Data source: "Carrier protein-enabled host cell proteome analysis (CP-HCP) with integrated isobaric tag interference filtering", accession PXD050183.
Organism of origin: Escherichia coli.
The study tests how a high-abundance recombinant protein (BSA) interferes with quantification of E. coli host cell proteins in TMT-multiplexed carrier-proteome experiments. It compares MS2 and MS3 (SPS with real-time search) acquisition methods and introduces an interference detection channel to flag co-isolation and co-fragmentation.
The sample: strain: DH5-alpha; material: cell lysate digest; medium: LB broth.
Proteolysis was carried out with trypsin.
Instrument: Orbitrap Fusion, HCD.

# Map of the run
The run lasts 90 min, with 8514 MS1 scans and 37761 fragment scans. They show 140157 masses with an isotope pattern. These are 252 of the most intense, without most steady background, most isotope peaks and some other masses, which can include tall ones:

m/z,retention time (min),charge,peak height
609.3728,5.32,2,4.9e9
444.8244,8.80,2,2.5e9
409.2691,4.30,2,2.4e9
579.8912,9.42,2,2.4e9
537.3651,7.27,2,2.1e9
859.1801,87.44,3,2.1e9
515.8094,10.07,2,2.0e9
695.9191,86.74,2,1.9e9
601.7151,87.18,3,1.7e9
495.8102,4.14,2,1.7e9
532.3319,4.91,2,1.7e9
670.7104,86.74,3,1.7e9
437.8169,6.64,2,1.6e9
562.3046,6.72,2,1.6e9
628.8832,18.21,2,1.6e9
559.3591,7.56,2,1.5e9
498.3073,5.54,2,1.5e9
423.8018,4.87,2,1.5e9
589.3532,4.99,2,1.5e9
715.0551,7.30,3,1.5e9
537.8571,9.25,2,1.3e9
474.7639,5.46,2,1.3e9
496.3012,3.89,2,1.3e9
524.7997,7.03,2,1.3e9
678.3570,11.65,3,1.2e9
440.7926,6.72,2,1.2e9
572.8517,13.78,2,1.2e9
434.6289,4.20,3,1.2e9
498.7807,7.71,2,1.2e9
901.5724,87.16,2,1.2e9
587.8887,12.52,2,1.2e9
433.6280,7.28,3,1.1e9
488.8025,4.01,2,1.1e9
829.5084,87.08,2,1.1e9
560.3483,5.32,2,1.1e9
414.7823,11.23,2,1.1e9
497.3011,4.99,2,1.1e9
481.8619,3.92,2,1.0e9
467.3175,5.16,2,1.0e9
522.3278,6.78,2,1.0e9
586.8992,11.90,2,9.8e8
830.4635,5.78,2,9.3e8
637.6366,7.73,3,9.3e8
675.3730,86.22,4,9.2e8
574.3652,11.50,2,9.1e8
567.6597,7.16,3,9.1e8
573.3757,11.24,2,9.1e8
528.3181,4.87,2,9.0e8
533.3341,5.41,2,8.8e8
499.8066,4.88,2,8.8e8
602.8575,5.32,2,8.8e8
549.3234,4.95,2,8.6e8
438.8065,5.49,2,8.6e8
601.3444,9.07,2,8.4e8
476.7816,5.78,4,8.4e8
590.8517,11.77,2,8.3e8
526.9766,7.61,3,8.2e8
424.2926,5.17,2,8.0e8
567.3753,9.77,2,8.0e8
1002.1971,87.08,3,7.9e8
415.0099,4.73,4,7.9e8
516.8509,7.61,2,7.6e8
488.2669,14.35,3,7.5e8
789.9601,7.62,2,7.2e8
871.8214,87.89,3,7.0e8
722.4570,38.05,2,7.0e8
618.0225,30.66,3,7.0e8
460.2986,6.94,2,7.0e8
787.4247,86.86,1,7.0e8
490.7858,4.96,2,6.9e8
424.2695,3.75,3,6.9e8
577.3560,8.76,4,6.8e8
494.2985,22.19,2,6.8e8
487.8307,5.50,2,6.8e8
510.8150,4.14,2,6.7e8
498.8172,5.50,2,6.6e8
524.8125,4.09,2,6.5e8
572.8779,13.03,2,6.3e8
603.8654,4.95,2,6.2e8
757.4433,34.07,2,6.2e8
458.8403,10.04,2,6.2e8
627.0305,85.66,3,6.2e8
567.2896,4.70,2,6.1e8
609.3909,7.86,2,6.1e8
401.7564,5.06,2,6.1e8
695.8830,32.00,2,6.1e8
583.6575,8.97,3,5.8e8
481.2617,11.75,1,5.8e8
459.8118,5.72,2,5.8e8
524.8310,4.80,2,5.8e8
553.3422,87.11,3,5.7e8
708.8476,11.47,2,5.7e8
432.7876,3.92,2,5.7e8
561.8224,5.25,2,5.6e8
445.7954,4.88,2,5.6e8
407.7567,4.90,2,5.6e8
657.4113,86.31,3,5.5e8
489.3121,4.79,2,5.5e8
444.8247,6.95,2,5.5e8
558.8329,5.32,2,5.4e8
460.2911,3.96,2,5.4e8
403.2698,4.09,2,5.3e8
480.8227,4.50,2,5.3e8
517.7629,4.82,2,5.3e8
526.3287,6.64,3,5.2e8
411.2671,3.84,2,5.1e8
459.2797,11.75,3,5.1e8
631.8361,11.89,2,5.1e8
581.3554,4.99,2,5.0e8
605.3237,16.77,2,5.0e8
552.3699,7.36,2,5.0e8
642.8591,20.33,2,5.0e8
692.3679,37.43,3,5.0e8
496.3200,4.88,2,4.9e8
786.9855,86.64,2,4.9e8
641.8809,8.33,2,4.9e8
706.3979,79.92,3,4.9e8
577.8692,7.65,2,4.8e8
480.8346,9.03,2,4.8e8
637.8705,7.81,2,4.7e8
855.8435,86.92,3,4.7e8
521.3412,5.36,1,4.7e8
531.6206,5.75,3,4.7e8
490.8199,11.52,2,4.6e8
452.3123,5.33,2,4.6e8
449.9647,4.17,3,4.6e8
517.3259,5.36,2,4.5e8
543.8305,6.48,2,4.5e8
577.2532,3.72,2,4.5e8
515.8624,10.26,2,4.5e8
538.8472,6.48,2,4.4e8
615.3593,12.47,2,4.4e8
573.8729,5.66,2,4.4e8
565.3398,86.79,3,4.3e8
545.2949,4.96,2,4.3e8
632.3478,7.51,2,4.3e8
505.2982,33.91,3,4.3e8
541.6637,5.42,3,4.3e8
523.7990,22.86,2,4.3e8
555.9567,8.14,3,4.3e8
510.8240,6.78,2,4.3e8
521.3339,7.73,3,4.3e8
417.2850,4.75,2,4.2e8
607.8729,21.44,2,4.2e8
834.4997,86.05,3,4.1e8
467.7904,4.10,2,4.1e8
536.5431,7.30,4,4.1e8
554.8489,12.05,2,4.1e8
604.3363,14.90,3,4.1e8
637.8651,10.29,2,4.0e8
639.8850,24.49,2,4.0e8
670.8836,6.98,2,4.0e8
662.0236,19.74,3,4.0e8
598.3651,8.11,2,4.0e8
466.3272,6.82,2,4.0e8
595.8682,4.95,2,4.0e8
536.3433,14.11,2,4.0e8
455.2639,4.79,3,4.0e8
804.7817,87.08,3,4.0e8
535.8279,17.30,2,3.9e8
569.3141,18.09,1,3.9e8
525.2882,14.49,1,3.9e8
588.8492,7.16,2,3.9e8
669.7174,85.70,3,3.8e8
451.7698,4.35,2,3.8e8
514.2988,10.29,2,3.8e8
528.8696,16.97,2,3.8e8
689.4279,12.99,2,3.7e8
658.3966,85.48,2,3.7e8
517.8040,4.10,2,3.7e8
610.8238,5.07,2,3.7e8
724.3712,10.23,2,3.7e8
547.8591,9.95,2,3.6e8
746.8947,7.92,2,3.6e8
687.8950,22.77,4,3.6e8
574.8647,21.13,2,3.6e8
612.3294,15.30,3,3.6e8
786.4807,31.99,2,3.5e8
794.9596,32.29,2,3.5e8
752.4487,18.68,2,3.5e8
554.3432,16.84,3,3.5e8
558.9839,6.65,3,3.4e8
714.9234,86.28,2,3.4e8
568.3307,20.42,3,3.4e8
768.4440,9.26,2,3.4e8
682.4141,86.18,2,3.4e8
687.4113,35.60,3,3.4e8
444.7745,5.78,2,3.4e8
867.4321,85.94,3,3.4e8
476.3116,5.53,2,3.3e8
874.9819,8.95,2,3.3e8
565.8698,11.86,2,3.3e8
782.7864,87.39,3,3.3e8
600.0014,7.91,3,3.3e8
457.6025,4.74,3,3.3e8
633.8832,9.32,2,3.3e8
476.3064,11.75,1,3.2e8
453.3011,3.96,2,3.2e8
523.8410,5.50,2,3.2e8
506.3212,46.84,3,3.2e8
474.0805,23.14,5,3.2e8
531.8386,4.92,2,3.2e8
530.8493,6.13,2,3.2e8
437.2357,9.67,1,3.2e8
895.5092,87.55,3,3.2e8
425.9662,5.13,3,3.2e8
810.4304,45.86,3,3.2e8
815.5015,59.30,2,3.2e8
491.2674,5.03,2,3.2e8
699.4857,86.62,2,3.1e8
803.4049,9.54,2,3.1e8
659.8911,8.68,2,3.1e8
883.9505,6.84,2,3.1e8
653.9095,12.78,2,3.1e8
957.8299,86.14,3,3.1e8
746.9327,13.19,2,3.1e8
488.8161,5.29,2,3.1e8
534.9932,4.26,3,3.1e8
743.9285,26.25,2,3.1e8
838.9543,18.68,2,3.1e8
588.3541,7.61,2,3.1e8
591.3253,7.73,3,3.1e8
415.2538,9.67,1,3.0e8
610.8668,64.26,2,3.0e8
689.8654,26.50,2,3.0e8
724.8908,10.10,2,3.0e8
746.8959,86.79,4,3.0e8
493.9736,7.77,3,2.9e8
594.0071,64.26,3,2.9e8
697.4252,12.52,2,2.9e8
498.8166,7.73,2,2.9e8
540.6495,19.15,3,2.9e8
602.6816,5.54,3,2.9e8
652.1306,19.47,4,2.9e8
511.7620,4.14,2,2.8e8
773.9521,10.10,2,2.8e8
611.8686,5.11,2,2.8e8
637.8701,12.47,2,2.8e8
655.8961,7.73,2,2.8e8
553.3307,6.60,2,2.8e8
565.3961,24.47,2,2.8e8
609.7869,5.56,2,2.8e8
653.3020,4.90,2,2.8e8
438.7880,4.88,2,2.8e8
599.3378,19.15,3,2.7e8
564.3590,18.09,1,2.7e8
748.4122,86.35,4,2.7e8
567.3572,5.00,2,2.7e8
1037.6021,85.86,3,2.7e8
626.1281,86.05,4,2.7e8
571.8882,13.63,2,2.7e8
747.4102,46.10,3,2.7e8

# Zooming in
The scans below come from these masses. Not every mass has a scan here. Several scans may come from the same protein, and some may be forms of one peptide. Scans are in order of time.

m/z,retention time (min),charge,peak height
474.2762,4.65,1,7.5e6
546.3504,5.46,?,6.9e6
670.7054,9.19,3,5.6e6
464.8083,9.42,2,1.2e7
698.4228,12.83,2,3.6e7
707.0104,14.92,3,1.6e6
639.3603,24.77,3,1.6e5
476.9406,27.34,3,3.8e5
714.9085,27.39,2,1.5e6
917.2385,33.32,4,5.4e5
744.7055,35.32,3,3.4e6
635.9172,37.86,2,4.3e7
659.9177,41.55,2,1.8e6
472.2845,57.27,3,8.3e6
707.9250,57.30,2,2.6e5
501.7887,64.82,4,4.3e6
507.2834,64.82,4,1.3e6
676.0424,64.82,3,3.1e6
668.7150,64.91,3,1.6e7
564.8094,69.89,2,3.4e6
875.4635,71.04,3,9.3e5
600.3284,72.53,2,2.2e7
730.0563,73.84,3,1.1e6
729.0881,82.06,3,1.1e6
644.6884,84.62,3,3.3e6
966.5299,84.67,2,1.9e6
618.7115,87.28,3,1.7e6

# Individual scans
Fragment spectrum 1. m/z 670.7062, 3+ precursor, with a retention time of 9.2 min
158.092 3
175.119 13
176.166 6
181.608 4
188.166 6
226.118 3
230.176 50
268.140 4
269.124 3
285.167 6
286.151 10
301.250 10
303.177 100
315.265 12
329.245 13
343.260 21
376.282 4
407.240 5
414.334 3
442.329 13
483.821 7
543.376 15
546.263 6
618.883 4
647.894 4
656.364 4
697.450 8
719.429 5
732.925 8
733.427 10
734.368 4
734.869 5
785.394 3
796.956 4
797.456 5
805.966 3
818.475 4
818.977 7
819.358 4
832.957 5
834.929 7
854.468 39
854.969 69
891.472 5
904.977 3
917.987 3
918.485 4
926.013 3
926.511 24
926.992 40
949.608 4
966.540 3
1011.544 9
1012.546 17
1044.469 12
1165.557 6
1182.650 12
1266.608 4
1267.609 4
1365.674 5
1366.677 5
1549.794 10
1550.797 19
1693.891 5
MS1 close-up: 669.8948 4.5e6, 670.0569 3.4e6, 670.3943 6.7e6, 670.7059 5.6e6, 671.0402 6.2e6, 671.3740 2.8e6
Assigned peaks:
158.092 y1-NH3
175.119 y1
226.118 PQ internal
285.167 y2-H2O
286.151 y2-NH3
303.177 y2
315.265 a1
343.260 b1
414.334 a2
442.329 b2
483.821 b7^2+
543.376 b3
546.263 y5
697.450 b5
732.925 b12^2+
733.427 b12^2+ 13C
734.368 y14^2+
734.869 y14^2+ 13C
796.956 b14^2+
797.456 b14^2+ 13C
819.358 y8
854.468 b15^2+
854.969 b15^2+ 13C
918.485 b16^2+
949.608 b7-NH3
1044.469 y10
1550.797 y15-H2O
Leading candidate: [TMT6plex]-LVTPGIRPQGSEAGDQR (high)
Protein: Orotidine 5'-phosphate decarboxylase (pyrF, P58640)

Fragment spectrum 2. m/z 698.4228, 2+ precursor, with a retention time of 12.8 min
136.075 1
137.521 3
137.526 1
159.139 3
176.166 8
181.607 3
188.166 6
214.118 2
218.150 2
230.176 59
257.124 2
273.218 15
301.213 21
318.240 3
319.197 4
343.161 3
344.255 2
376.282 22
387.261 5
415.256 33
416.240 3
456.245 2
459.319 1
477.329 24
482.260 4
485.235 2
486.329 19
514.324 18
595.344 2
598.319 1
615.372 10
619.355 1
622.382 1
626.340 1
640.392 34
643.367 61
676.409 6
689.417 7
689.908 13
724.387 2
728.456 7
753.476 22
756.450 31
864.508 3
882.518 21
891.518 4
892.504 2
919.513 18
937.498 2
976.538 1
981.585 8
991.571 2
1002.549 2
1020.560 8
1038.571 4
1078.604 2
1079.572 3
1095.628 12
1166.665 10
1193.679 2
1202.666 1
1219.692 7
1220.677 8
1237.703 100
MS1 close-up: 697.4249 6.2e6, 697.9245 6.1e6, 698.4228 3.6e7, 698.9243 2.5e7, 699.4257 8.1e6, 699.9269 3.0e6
Assigned peaks:
136.075 Imm-Y
214.118 NV internal
273.218 a1
301.213 b1
343.161 NVE internal
376.282 y1
387.261 a2
415.256 b2
456.245 NVEI internal
459.319 y2-H2O
477.329 y2
486.329 a3
514.324 b3
615.372 a4
622.382 y3-H2O
626.340 b4-NH3
640.392 y3
643.367 b4
689.417 precursor-H2O^2+
689.908 precursor-NH3^2+
728.456 a5
753.476 y4
756.450 b5
864.508 y5-H2O
882.518 y5
891.518 a6
919.513 b6
981.585 y6
1002.549 b7-H2O
1020.560 b7
1078.604 y7-NH3
1095.628 y7
Leading candidate: [TMT6plex]-ANVEIYTK[TMT6plex] (high)
Protein: Glutaredoxin 3 (grxC, P0AC64)

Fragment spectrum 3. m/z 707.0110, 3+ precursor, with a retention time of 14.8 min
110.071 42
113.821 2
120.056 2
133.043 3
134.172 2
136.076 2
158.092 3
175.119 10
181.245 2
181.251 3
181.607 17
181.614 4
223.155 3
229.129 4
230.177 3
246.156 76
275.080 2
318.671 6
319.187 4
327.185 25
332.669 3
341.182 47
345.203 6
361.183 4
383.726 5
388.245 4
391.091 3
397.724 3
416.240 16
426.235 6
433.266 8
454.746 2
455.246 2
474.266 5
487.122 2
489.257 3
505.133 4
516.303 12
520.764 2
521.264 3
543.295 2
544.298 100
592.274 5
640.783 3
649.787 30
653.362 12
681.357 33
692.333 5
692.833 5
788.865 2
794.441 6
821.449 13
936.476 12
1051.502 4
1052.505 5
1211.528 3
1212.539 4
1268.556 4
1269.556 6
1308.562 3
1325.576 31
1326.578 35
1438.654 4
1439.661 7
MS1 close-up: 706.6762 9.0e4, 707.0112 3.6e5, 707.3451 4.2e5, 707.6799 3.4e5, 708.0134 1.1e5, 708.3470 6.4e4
Assigned peaks:
110.071 Imm-H
133.043 Imm-C(cam)
136.076 Imm-Y
158.092 y1-NH3
175.119 y1
229.129 y2-NH3
246.156 y2
275.080 GGC[Carbamidomethyl] internal
332.669 b4-NH3^2+
341.182 b4^2+
345.203 b1
361.183 y3
388.245 a2
391.091 C[Carbamidomethyl]DD internal
397.724 b5^2+
416.240 b2
426.235 b6^2+
454.746 b7^2+
455.246 b7^2+ 13C
474.266 y4
516.303 a3
544.298 b3
592.274 b9^2+
640.783 b10-H2O^2+
649.787 b10^2+
653.362 a4
681.357 b4
794.441 b5
821.449 y7
936.476 y8
1051.502 y9
1052.505 y9 13C
1211.528 y10
1212.539 y10 13C
1268.556 y11
1269.556 y11 13C
1308.562 y12-NH3
1325.576 y12
1326.578 y12 13C
1438.654 y13
Leading candidate: [TMT6plex]-DAQHIGGC[Carbamidomethyl]DDLYALDAR (high)
Protein: Glutaredoxin 3 (grxC, P0AC64)

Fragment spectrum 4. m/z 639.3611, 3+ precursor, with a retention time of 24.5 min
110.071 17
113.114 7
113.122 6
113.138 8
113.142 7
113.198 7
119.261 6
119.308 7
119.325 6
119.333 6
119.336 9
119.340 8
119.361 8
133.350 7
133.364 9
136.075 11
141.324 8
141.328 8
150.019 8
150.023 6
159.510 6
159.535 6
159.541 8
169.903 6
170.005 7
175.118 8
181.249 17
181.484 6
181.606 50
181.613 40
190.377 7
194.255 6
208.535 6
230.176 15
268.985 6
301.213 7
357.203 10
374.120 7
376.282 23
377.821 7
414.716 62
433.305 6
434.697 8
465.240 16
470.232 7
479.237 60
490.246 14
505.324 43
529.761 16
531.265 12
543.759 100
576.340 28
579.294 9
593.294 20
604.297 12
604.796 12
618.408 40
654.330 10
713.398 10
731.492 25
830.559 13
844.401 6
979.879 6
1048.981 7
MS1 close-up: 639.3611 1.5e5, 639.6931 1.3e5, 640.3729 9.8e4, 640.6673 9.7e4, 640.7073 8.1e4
Assigned peaks:
110.071 Imm-H
301.213 b1
357.203 b4^2+
374.120 DEE internal
376.282 y1
414.716 b5^2+
470.232 b6-H2O^2+
479.237 b6^2+
505.324 y2
543.759 b7^2+
576.340 b3
593.294 b8^2+
618.408 y3
713.398 b4
731.492 y4
830.559 y5
Leading candidate: [TMT6plex]-AFQHDEEVLIEK[TMT6plex] (high)
Protein: D-alanine--D-alanine ligase B (ddlB, Q8X9Y6)

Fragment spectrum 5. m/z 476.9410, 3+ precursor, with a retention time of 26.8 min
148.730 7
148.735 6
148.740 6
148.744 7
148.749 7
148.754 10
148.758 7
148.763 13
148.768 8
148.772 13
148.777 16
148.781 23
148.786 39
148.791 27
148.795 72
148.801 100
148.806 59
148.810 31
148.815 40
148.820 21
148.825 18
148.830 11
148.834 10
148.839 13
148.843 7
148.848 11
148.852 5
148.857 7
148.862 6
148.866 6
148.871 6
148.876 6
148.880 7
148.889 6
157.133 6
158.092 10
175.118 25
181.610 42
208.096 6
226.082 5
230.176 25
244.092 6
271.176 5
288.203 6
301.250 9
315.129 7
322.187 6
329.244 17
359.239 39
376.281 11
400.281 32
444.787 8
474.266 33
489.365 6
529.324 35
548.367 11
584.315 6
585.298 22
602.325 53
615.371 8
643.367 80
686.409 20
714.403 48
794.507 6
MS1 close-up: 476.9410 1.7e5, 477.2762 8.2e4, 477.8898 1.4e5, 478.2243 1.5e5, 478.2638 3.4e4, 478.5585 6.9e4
Assigned peaks:
158.092 y1-NH3
175.118 y1
271.176 y2-NH3
288.203 y2
301.250 a1
315.129 AEN internal
329.244 b1
359.239 y3
400.281 b2
474.266 y4
529.324 b3
584.315 y5-H2O
585.298 y5-NH3
602.325 y5
615.371 a4
643.367 b4
686.409 a5
714.403 b5
Leading candidate: [TMT6plex]-VAENALQDALR (high)
Protein: D-alanine--D-alanine ligase B (ddlB, Q8X9Y6)

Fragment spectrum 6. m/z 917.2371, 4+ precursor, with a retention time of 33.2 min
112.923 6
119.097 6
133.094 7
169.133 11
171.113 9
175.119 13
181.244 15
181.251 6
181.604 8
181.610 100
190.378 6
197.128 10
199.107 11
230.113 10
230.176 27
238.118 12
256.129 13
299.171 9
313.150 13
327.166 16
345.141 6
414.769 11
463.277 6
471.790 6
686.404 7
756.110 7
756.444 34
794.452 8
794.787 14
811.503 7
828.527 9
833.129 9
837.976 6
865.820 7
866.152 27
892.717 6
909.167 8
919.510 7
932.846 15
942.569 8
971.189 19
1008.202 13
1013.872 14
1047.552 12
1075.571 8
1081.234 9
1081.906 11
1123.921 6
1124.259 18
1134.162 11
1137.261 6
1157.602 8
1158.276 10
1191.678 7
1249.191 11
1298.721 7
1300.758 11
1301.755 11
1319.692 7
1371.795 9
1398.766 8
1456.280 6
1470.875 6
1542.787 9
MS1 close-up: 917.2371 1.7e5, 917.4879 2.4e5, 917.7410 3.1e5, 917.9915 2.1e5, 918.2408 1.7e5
Assigned peaks:
169.133 a2
175.119 y1
197.128 b2
414.769 y5^2+
463.277 y6-NH3^2+
471.790 y6^2+
686.404 y11^2+
756.110 y17^3+
794.452 y18^3+
794.787 y18^3+ 13C
811.503 y5-NH3
828.527 y5
837.976 y14^2+
865.820 y20^3+
919.510 y15^2+
942.569 y6
1300.758 y10
1301.755 y10 13C
1371.795 y11
1470.875 y12
Leading candidate: VPTGATTQDAEVDDAK[TMT6plex]YGFVASGTLNPQK[TMT6plex]AR (fairly high)
Protein: L-asparaginase 2 (ansB, P00805)

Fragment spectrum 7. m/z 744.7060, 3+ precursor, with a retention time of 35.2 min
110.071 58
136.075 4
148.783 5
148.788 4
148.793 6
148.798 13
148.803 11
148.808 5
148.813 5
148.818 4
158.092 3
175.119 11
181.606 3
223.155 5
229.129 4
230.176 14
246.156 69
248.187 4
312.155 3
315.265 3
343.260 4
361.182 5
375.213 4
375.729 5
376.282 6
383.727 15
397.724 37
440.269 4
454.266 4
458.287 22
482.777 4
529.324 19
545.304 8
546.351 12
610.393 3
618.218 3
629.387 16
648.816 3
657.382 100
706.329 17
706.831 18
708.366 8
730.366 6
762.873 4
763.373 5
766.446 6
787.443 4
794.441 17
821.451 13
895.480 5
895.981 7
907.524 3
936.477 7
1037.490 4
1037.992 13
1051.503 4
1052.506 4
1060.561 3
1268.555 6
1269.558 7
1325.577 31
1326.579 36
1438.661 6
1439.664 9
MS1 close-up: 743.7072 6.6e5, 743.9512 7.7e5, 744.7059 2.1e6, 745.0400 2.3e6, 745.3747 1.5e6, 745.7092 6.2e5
Against scan 3, the neutral mass is about 113.09 Da heavier. Shared peaks include that scan's y2, y3, y7, y8, y9, y11, y12 and y13. Shifted by that mass, divided by the ion's charge: scan 3's b1 to 458.287 (b2 here), b2 to 529.324 (b3 here), b3 to 657.382 (b4 here), b4 to 794.441 (b5 here), b4^2+ to 397.724 (b5^2+ here).
Assigned peaks:
110.071 Imm-H
136.075 Imm-Y
158.092 y1-NH3
175.119 y1
229.129 y2-NH3
246.156 y2
315.265 a1
343.260 b1
361.182 y3
397.724 b5^2+
440.269 b2-H2O
454.266 b6^2+
458.287 b2
482.777 b7^2+
529.324 b3
545.304 y5
629.387 a4
648.816 b10^2+
657.382 b4
706.329 b11^2+
706.831 b11^2+ 13C
708.366 y6
762.873 b12^2+
763.373 b12^2+ 13C
766.446 a5
794.441 b5
821.451 y7
907.524 b6
936.477 y8
1051.503 y9
1052.506 y9 13C
1268.555 y11
1269.558 y11 13C
1325.577 y12
1326.579 y12 13C
1438.661 y13
1439.664 y13 13C
Leading candidate: [TMT6plex]-IDAQHIGGC[Carbamidomethyl]DDLYALDAR (high)
Protein: Glutaredoxin 3 (grxC, P0AC64)

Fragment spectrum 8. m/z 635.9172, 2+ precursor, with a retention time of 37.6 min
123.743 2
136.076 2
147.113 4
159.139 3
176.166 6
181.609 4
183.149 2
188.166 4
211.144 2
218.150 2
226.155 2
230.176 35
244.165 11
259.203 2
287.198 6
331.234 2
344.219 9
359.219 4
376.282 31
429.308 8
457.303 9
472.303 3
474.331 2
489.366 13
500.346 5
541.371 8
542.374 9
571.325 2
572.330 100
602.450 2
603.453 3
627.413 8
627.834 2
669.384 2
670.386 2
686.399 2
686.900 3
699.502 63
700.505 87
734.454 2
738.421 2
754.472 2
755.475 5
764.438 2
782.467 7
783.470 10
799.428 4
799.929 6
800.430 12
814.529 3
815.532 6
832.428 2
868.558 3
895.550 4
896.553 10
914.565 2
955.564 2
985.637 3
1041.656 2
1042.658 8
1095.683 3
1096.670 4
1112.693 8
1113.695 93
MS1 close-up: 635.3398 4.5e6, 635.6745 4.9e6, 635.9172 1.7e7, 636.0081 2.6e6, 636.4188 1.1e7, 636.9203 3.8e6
Assigned peaks:
259.203 a1
287.198 b1
344.219 b2
376.282 y1
429.308 a3
457.303 b3
489.366 y2
572.330 b4
602.450 y3
627.413 precursor-NH3^2+
669.384 b5
699.502 y4
754.472 a6
782.467 b6
814.529 y5
895.550 b7
Leading candidate: [TMT6plex]-GGLDPLLK[TMT6plex] (high)
Protein: Glutaredoxin 3 (grxC, P0AC64)

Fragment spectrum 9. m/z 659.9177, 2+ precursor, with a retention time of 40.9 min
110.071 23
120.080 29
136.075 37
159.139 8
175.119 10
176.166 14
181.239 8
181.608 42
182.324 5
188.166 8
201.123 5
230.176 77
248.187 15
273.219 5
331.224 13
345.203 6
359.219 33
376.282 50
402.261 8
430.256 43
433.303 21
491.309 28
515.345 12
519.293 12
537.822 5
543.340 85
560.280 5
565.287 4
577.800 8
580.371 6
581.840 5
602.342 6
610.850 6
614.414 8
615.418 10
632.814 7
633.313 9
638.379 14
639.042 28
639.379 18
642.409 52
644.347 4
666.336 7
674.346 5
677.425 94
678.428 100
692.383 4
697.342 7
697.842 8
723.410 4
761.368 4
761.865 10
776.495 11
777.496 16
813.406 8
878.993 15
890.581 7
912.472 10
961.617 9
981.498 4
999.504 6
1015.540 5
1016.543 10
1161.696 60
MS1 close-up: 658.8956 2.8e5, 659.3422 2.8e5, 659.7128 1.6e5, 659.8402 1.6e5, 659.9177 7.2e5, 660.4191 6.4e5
Assigned peaks:
120.080 Imm-F
331.224 a1
359.219 b1
376.282 y1
402.261 a2
430.256 b2
433.303 y2
515.345 a3
543.340 b3
580.371 y3
614.414 a4
642.409 b4
677.425 y4
776.495 y5
Leading candidate: [TMT6plex]-EALVPFGK[TMT6plex] (high)
Protein: Orotidine 5'-phosphate decarboxylase (pyrF, P58640)

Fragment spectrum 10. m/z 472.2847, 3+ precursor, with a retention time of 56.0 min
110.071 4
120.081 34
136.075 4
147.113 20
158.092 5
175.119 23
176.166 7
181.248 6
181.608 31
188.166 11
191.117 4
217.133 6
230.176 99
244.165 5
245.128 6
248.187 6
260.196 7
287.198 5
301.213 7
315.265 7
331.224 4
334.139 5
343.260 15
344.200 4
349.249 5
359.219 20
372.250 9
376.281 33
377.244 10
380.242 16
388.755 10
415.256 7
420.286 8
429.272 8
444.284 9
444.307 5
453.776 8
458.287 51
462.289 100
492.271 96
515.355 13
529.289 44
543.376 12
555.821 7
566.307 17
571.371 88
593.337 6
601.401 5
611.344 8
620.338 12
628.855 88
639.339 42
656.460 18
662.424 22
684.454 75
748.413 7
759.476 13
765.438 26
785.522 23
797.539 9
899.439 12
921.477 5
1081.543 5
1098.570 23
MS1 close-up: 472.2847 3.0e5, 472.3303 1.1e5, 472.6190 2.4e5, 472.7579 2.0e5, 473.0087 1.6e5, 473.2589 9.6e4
Assigned peaks:
120.081 Imm-F
349.249 a1
376.281 y1
377.244 b1
380.242 y4-NH3^2+
388.755 y4^2+
453.776 y5-NH3^2+
462.289 y5^2+
492.271 b2
515.355 y2-NH3
611.344 a3
639.339 b3
662.424 y3-NH3
759.476 y4-NH3
Leading candidate: [TMT6plex]-FDFPFRK[TMT6plex] (fairly high)
Protein: Large ribosomal subunit protein uL5 (rplE, P62401)

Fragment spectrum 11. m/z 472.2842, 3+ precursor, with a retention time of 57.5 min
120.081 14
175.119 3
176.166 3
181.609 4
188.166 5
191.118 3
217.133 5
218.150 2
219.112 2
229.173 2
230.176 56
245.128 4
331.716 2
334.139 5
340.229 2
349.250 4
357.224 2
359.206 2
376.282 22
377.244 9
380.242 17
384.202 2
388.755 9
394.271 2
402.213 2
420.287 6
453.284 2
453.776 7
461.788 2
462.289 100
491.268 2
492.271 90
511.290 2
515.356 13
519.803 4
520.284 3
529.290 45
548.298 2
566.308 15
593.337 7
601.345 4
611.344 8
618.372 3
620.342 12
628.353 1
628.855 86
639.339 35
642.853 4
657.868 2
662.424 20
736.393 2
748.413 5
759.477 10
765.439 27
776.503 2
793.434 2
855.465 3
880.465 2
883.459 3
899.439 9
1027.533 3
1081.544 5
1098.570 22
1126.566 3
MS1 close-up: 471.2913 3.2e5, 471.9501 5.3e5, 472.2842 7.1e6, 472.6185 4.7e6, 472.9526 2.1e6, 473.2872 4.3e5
The same precursor as scan 10, but 2 min later. Recurring here: scan 10's b1, b2, b3, y1, y4^2+ and y5^2+.
Assigned peaks:
120.081 Imm-F
217.133 FP-CO internal
245.128 FP internal
331.716 y3-NH3^2+
340.229 y3^2+
349.250 a1
376.282 y1
377.244 b1
380.242 y4-NH3^2+
388.755 y4^2+
453.776 y5-NH3^2+
462.289 y5^2+
492.271 b2
511.290 y6-NH3^2+
515.356 y2-NH3
519.803 y6^2+
520.284 b6^2+
548.298 FPFR internal
611.344 a3
639.339 b3
662.424 y3-NH3
736.393 b4
759.477 y4-NH3
776.503 y4
855.465 a5
883.459 b5
Leading candidate: [TMT6plex]-FDFPFRK[TMT6plex] (high)
Protein: Large ribosomal subunit protein uL5 (rplE, P62401)

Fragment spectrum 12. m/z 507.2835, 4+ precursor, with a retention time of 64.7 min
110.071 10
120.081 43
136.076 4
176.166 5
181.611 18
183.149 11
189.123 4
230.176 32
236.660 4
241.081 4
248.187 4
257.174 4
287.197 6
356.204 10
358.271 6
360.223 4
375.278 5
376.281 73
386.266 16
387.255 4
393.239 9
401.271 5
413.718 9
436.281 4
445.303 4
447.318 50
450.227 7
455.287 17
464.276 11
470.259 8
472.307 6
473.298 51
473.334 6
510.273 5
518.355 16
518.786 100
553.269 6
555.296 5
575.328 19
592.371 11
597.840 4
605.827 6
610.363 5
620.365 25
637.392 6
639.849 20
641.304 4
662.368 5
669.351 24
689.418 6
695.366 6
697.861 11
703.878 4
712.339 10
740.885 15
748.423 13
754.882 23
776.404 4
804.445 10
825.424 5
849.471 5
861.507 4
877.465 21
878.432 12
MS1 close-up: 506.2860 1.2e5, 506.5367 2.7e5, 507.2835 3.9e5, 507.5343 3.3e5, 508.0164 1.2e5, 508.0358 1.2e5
Assigned peaks:
120.081 Imm-F
287.197 b1
358.271 a2
376.281 y1
386.266 b2
413.718 y6^2+
445.303 a3
447.318 y2
455.287 b3-H2O
470.259 y7^2+
473.298 b3
510.273 y8-NH3^2+
518.355 y3
518.786 y8^2+
575.328 y9^2+
592.371 a4
620.365 b4
639.849 y10^2+
689.418 y5
695.366 y11-NH3^2+
703.878 y11^2+
748.423 b5
849.471 a6
877.465 b6
Leading candidate: [TMT6plex]-GVSFQELPIDGNAAK[TMT6plex] + a sodium ion in place of a proton (+21.982 Da) (site open) (fairly high)
Protein: Glutaredoxin 3 (grxC, P0AC64)

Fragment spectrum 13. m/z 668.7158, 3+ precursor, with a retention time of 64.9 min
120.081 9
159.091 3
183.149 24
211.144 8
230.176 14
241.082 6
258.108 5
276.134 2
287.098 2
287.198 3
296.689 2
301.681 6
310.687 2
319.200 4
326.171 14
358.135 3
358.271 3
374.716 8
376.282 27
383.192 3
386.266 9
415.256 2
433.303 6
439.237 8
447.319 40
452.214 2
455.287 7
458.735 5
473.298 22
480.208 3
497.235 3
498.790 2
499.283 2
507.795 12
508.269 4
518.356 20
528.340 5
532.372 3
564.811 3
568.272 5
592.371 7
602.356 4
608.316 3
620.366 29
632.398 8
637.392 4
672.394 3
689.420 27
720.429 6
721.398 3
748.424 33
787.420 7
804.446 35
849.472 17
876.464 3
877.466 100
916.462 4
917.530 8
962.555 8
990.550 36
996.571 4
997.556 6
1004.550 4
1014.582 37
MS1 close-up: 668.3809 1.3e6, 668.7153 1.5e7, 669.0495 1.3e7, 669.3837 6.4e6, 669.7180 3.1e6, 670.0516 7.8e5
Relative to scan 12, the neutral mass is about 21.98 Da lighter. The peaks in common include that scan's b3, b4, b5, b6, y1, y2, y3 and y5. Shifted by that mass, divided by the ion's charge: scan 12's y8^2+ to 507.795.
Assigned peaks:
120.081 Imm-F
183.149 LP-CO internal
211.144 LP internal
258.108 QE internal
276.134 FQ internal
287.098 DGN internal
287.198 b1
326.171 PID internal
358.271 a2
376.282 y1
383.192 PIDG internal
386.266 b2
447.319 y2
455.287 b3-H2O
473.298 b3
498.790 y8-H2O^2+
499.283 y8-NH3^2+
507.795 y8^2+
518.356 y3
592.371 a4
602.356 b4-H2O
620.366 b4
632.398 y4
672.394 y5-NH3
689.420 y5
720.429 a5
748.424 b5
787.420 y6-NH3
804.446 y6
849.472 a6
877.466 b6
917.530 y7
962.555 a7
990.550 b7
996.571 y8-H2O
997.556 y8-NH3
1014.582 y8
Leading candidate: [TMT6plex]-GVSFQELPIDGNAAK[TMT6plex] (high)
Protein: Glutaredoxin 3 (grxC, P0AC64)

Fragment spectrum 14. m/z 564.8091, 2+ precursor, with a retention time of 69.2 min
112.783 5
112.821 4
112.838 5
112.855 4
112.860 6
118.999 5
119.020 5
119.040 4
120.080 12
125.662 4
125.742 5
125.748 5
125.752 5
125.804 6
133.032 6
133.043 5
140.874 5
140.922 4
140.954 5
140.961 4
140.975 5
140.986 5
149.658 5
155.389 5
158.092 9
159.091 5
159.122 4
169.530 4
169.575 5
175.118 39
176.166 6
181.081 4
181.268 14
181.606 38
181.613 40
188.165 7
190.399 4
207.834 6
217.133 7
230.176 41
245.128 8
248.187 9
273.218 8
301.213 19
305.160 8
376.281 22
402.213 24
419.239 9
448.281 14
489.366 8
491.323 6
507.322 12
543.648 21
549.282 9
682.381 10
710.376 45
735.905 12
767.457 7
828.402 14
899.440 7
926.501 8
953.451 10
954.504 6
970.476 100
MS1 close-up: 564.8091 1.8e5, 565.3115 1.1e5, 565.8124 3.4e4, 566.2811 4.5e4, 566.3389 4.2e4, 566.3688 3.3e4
Assigned peaks:
120.080 Imm-F
158.092 y1-NH3
175.118 y1
273.218 a1
301.213 b1
305.160 y2-NH3
402.213 y3-NH3
419.239 y3
448.281 b2
549.282 y4-NH3
682.381 a4
710.376 b4
828.402 y6
926.501 a6
954.504 b6
Leading candidate: [TMT6plex]-AFDFPFR (medium)
Protein: Large ribosomal subunit protein uL5 (rplE, P62401), if the peptide is right

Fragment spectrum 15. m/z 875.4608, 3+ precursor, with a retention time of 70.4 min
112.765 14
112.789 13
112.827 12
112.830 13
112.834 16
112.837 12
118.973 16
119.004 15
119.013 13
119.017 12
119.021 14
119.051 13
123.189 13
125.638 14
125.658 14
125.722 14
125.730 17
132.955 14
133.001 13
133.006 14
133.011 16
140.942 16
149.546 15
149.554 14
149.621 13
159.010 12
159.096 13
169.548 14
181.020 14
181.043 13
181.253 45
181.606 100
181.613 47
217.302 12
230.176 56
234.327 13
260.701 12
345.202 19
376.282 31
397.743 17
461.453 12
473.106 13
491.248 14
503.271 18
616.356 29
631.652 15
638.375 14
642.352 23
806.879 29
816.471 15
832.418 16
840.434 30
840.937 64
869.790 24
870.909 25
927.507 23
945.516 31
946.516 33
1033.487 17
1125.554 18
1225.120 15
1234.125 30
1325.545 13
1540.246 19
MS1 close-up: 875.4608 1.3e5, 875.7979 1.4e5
Assigned peaks:
345.202 b1
376.282 y1
397.743 y4^2+
503.271 b3
616.356 b4
638.375 y3
642.352 y8^2+
816.471 b6
840.434 y12^2+
869.790 precursor-NH3^3+
927.507 b7-H2O
945.516 b7
946.516 b7 13C
Leading candidate: [TMT6plex]-DGTLISEPPSDFQVDRFDK[TMT6plex] (high)
Protein: Histidine biosynthesis bifunctional protein HisB (hisB, P06987)

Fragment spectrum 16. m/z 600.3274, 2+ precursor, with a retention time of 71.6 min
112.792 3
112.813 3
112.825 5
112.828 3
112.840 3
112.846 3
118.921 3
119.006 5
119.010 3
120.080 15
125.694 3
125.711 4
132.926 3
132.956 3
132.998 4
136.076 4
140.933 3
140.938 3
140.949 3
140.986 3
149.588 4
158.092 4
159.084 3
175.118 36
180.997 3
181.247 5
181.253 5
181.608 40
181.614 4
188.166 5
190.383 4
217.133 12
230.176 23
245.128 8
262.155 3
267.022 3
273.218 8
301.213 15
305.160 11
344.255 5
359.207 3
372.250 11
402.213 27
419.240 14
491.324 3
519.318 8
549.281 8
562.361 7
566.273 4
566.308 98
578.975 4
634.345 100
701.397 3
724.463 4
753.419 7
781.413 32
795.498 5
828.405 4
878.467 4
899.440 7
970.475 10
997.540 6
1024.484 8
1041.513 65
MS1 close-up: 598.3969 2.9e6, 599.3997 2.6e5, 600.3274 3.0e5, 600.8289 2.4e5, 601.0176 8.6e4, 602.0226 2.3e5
Assigned peaks:
120.080 Imm-F
158.092 y1-NH3
175.118 y1
217.133 FP-CO internal
245.128 FP internal
273.218 a1
301.213 b1
305.160 y2-NH3
344.255 a2
372.250 b2
402.213 y3-NH3
419.240 y3
491.324 a3
519.318 b3
549.281 y4-NH3
566.308 y4
634.345 b4
753.419 a5
781.413 b5
828.405 y6
878.467 b6
899.440 y7
Leading candidate: [TMT6plex]-AAFDFPFR (high)
Protein: Large ribosomal subunit protein uL5 (rplE, P62401)

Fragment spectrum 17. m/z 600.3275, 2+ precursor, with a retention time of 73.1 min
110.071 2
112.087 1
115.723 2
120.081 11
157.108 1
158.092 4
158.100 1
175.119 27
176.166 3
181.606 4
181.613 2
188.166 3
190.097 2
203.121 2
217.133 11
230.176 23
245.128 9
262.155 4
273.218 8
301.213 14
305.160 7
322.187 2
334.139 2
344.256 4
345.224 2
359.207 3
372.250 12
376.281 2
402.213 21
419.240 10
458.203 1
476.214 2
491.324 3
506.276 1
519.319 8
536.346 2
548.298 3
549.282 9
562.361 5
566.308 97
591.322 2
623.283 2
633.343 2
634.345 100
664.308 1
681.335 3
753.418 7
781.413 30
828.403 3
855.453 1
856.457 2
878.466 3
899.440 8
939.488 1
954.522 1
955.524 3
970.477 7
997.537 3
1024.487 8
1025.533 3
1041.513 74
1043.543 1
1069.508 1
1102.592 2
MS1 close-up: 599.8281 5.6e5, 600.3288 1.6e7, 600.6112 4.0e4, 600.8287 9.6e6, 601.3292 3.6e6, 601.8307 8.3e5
The same precursor as scan 16, but 2 min later. Shared peaks include scan 16's b4, b5, b6, y1, y3, y4, y6 and y7.
Assigned peaks:
112.087 Imm-R-NH3
120.081 Imm-F
157.108 y1-H2O
158.092 y1-NH3
175.119 y1
217.133 FP-CO internal
245.128 FP internal
305.160 y2-NH3
322.187 y2
334.139 AFD internal
402.213 y3-NH3
419.240 y3
548.298 y4-H2O
549.282 y4-NH3
566.308 y4
591.322 precursor-H2O^2+
634.345 b4
664.308 y5-NH3
681.335 y5
753.418 a5
781.413 b5
828.403 y6
878.466 b6
899.440 y7
997.537 a7
1025.533 b7
Leading candidate: [TMT6plex]-AAFDFPFR (high)
Protein: Large ribosomal subunit protein uL5 (rplE, P62401)

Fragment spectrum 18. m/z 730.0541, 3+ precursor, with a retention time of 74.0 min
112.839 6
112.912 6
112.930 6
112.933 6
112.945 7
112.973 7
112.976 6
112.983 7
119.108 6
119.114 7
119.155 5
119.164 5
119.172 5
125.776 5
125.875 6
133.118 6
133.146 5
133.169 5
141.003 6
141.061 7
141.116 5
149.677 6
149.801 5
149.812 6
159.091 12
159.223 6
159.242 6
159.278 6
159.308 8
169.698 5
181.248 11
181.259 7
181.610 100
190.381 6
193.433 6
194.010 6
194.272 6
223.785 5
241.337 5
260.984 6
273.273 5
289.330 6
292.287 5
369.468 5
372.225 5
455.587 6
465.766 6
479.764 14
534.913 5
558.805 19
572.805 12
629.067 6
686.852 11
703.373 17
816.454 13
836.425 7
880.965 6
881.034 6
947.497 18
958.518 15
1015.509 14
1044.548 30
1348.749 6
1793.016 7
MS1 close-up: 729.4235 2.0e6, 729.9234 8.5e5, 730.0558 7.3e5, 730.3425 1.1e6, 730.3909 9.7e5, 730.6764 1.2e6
Assigned peaks:
159.091 Imm-W
372.225 y3-NH3
479.764 b6^2+
572.805 b7^2+
686.852 b9^2+
703.373 y6
816.454 y7
836.425 b12^2+
947.497 y8
958.518 b6
1044.548 y9
Leading candidate: [TMT6plex]-DRETLNWPMIGEQLTR (fairly high)
Protein: Histidine biosynthesis bifunctional protein HisB (hisB, P06987)

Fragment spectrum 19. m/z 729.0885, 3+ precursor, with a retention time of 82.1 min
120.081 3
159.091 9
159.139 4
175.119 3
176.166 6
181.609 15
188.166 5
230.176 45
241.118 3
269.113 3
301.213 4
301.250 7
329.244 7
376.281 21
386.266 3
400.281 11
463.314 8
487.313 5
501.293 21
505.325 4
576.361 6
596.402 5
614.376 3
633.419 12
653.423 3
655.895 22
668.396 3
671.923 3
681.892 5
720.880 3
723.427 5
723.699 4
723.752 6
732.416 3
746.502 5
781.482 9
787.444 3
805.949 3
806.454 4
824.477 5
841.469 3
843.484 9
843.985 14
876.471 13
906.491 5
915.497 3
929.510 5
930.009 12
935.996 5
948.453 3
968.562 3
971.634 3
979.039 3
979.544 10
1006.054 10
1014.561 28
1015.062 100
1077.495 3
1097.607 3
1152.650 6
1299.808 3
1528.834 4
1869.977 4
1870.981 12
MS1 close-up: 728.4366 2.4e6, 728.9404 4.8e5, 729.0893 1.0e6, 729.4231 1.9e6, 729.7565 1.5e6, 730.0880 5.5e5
Assigned peaks:
159.091 Imm-W
301.213 b1
376.281 y1
400.281 b2
463.314 y2
596.402 b4
633.419 y4
653.423 b5
723.427 precursor-NH3^3+
746.502 y5
781.482 b6
Leading candidate: [TMT6plex]-AVPVGQWESGQALGLSK[TMT6plex] (high)
Protein: Arginine ABC transporter permease protein ArtQ (artQ, P0AE34)

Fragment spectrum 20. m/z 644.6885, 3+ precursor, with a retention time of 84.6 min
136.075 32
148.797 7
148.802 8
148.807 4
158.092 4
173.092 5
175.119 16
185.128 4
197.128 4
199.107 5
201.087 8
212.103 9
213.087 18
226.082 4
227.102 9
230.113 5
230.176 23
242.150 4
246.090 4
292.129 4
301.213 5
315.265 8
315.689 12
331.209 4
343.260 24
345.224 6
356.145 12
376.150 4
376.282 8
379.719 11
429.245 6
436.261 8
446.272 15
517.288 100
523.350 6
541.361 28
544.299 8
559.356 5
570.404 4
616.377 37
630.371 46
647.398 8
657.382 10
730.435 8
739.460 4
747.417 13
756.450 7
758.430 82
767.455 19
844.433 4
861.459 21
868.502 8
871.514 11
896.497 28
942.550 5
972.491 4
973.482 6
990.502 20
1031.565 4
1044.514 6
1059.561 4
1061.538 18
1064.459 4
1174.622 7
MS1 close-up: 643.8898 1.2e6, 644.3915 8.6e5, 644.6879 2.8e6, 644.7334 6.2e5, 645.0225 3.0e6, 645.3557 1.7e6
Assigned peaks:
158.092 y1-NH3
173.092 AE-CO internal
175.119 y1
185.128 LA internal
201.087 AE internal
242.150 IQ internal
246.090 NM internal
345.224 y3
429.245 y4-NH3
446.272 y4
559.356 y5
616.377 y6
630.371 b4
747.417 y7
758.430 b5
844.433 y8-NH3
861.459 y8
871.514 b6
942.550 b7
972.491 y9-H2O
973.482 y9-NH3
990.502 y9
1044.514 y10-NH3
1061.538 y10
1174.622 y11
Leading candidate: [TMT6plex]-ATDIQLAENMGITGLR (high)
Protein: Histidine biosynthesis bifunctional protein HisB (hisB, P06987)

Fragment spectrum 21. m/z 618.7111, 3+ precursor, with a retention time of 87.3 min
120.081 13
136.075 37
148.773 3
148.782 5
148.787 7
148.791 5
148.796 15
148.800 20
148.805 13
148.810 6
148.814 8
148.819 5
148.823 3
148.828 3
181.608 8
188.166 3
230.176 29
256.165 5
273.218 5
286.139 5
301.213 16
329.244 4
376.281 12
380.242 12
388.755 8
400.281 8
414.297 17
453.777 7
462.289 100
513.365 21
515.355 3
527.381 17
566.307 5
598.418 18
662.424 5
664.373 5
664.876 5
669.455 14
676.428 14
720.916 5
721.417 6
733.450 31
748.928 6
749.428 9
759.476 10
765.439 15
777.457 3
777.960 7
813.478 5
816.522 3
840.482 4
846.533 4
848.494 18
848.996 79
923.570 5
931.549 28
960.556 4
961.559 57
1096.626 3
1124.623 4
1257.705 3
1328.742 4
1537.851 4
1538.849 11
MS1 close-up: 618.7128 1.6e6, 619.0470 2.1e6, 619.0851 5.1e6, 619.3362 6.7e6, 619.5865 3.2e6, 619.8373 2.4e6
Relative to scan 10, this peptide measures about 439.28 Da heavier. Recurring here: scan 10's y1, y4^2+ and y5^2+. Shifted by that mass: scan 10's b1 to 816.522 (b6 here), b2 to 931.549 (b7 here).
Assigned peaks:
120.081 Imm-F
256.165 LAA internal
273.218 a1
301.213 b1
376.281 y1
380.242 y4-NH3^2+
388.755 y4^2+
414.297 b2
453.777 y5-NH3^2+
462.289 y5^2+
515.355 y2-NH3
527.381 b3
598.418 b4
662.424 y3-NH3
664.373 y9^2+
664.876 y9^2+ 13C
669.455 b5
720.916 y10^2+
721.417 y10^2+ 13C
759.476 y4-NH3
777.457 y11^2+
816.522 b6
923.570 y5
931.549 b7
Leading candidate: [TMT6plex]-ALLAAFDFPFRK[TMT6plex] (high)
Protein: Large ribosomal subunit protein uL5 (rplE, P62401)

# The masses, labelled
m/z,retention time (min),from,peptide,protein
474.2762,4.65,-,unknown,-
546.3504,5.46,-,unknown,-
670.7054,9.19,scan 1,[TMT6plex]-LVTPGIRPQGSEAGDQR,pyrF
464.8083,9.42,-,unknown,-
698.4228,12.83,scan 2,[TMT6plex]-ANVEIYTK[TMT6plex],grxC
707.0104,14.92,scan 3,[TMT6plex]-DAQHIGGC[Carbamidomethyl]DDLYALDAR,grxC
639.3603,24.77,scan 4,[TMT6plex]-AFQHDEEVLIEK[TMT6plex],ddlB
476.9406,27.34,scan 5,[TMT6plex]-VAENALQDALR,ddlB
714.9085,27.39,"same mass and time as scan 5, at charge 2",[TMT6plex]-VAENALQDALR,ddlB
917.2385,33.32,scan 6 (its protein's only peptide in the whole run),VPTGATTQDAEVDDAK[TMT6plex]YGFVASGTLNPQK[TMT6plex]AR,ansB (rests on one peptide)
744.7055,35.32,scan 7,[TMT6plex]-IDAQHIGGC[Carbamidomethyl]DDLYALDAR,grxC
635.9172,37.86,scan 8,[TMT6plex]-GGLDPLLK[TMT6plex],grxC
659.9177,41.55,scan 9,[TMT6plex]-EALVPFGK[TMT6plex],pyrF
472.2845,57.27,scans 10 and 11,[TMT6plex]-FDFPFRK[TMT6plex],rplE
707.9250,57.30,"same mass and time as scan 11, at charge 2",[TMT6plex]-FDFPFRK[TMT6plex],rplE
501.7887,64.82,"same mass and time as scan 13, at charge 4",[TMT6plex]-GVSFQELPIDGNAAK[TMT6plex],grxC
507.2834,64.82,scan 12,"[TMT6plex]-GVSFQELPIDGNAAK[TMT6plex], carrying a sodium ion in place of a proton (+21.982 Da) at an undetermined site",grxC
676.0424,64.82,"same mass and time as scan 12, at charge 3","[TMT6plex]-GVSFQELPIDGNAAK[TMT6plex] plus a sodium ion in place of a proton (+21.982 Da), site not determined",grxC
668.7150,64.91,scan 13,[TMT6plex]-GVSFQELPIDGNAAK[TMT6plex],grxC
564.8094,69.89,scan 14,[TMT6plex]-AFDFPFR (uncertain),"rplE, if the peptide is right"
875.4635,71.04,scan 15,[TMT6plex]-DGTLISEPPSDFQVDRFDK[TMT6plex],hisB
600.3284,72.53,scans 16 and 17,[TMT6plex]-AAFDFPFR,rplE
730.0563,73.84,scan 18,[TMT6plex]-DRETLNWPMIGEQLTR,hisB
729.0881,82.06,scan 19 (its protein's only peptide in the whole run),[TMT6plex]-AVPVGQWESGQALGLSK[TMT6plex],artQ (rests on one peptide)
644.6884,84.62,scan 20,[TMT6plex]-ATDIQLAENMGITGLR,hisB
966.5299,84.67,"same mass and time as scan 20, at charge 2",[TMT6plex]-ATDIQLAENMGITGLR,hisB
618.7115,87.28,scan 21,[TMT6plex]-ALLAAFDFPFRK[TMT6plex],rplE

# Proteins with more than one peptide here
- Scans 1 and 9: 2 peptides of Orotidine 5'-phosphate decarboxylase (pyrF, P58640). These scans cover residues 112-119 and 186-202 of its 245 residues.
- Scans 2, 3, 7, 8, 12 and 13: 5 peptides of Glutaredoxin 3 (grxC, P0AC64). These scans cover residues 2-9, 26-40 and 58-83 of its 83 residues.
- Scans 4 and 5: 2 peptides of D-alanine--D-alanine ligase B (ddlB, Q8X9Y6). These scans cover residues 158-168 and 170-181 of its 306 residues.
- Scans 10, 11, 16, 17 and 21: 3 peptides of Large ribosomal subunit protein uL5 (rplE, P62401). These scans cover residues 168-179 of its 179 residues. Scan 14 may belong here too.
- Scans 15, 18 and 20: 3 peptides of Histidine biosynthesis bifunctional protein HisB (hisB, P06987). These scans cover residues 11-29, 132-147 and 149-164 of its 355 residues.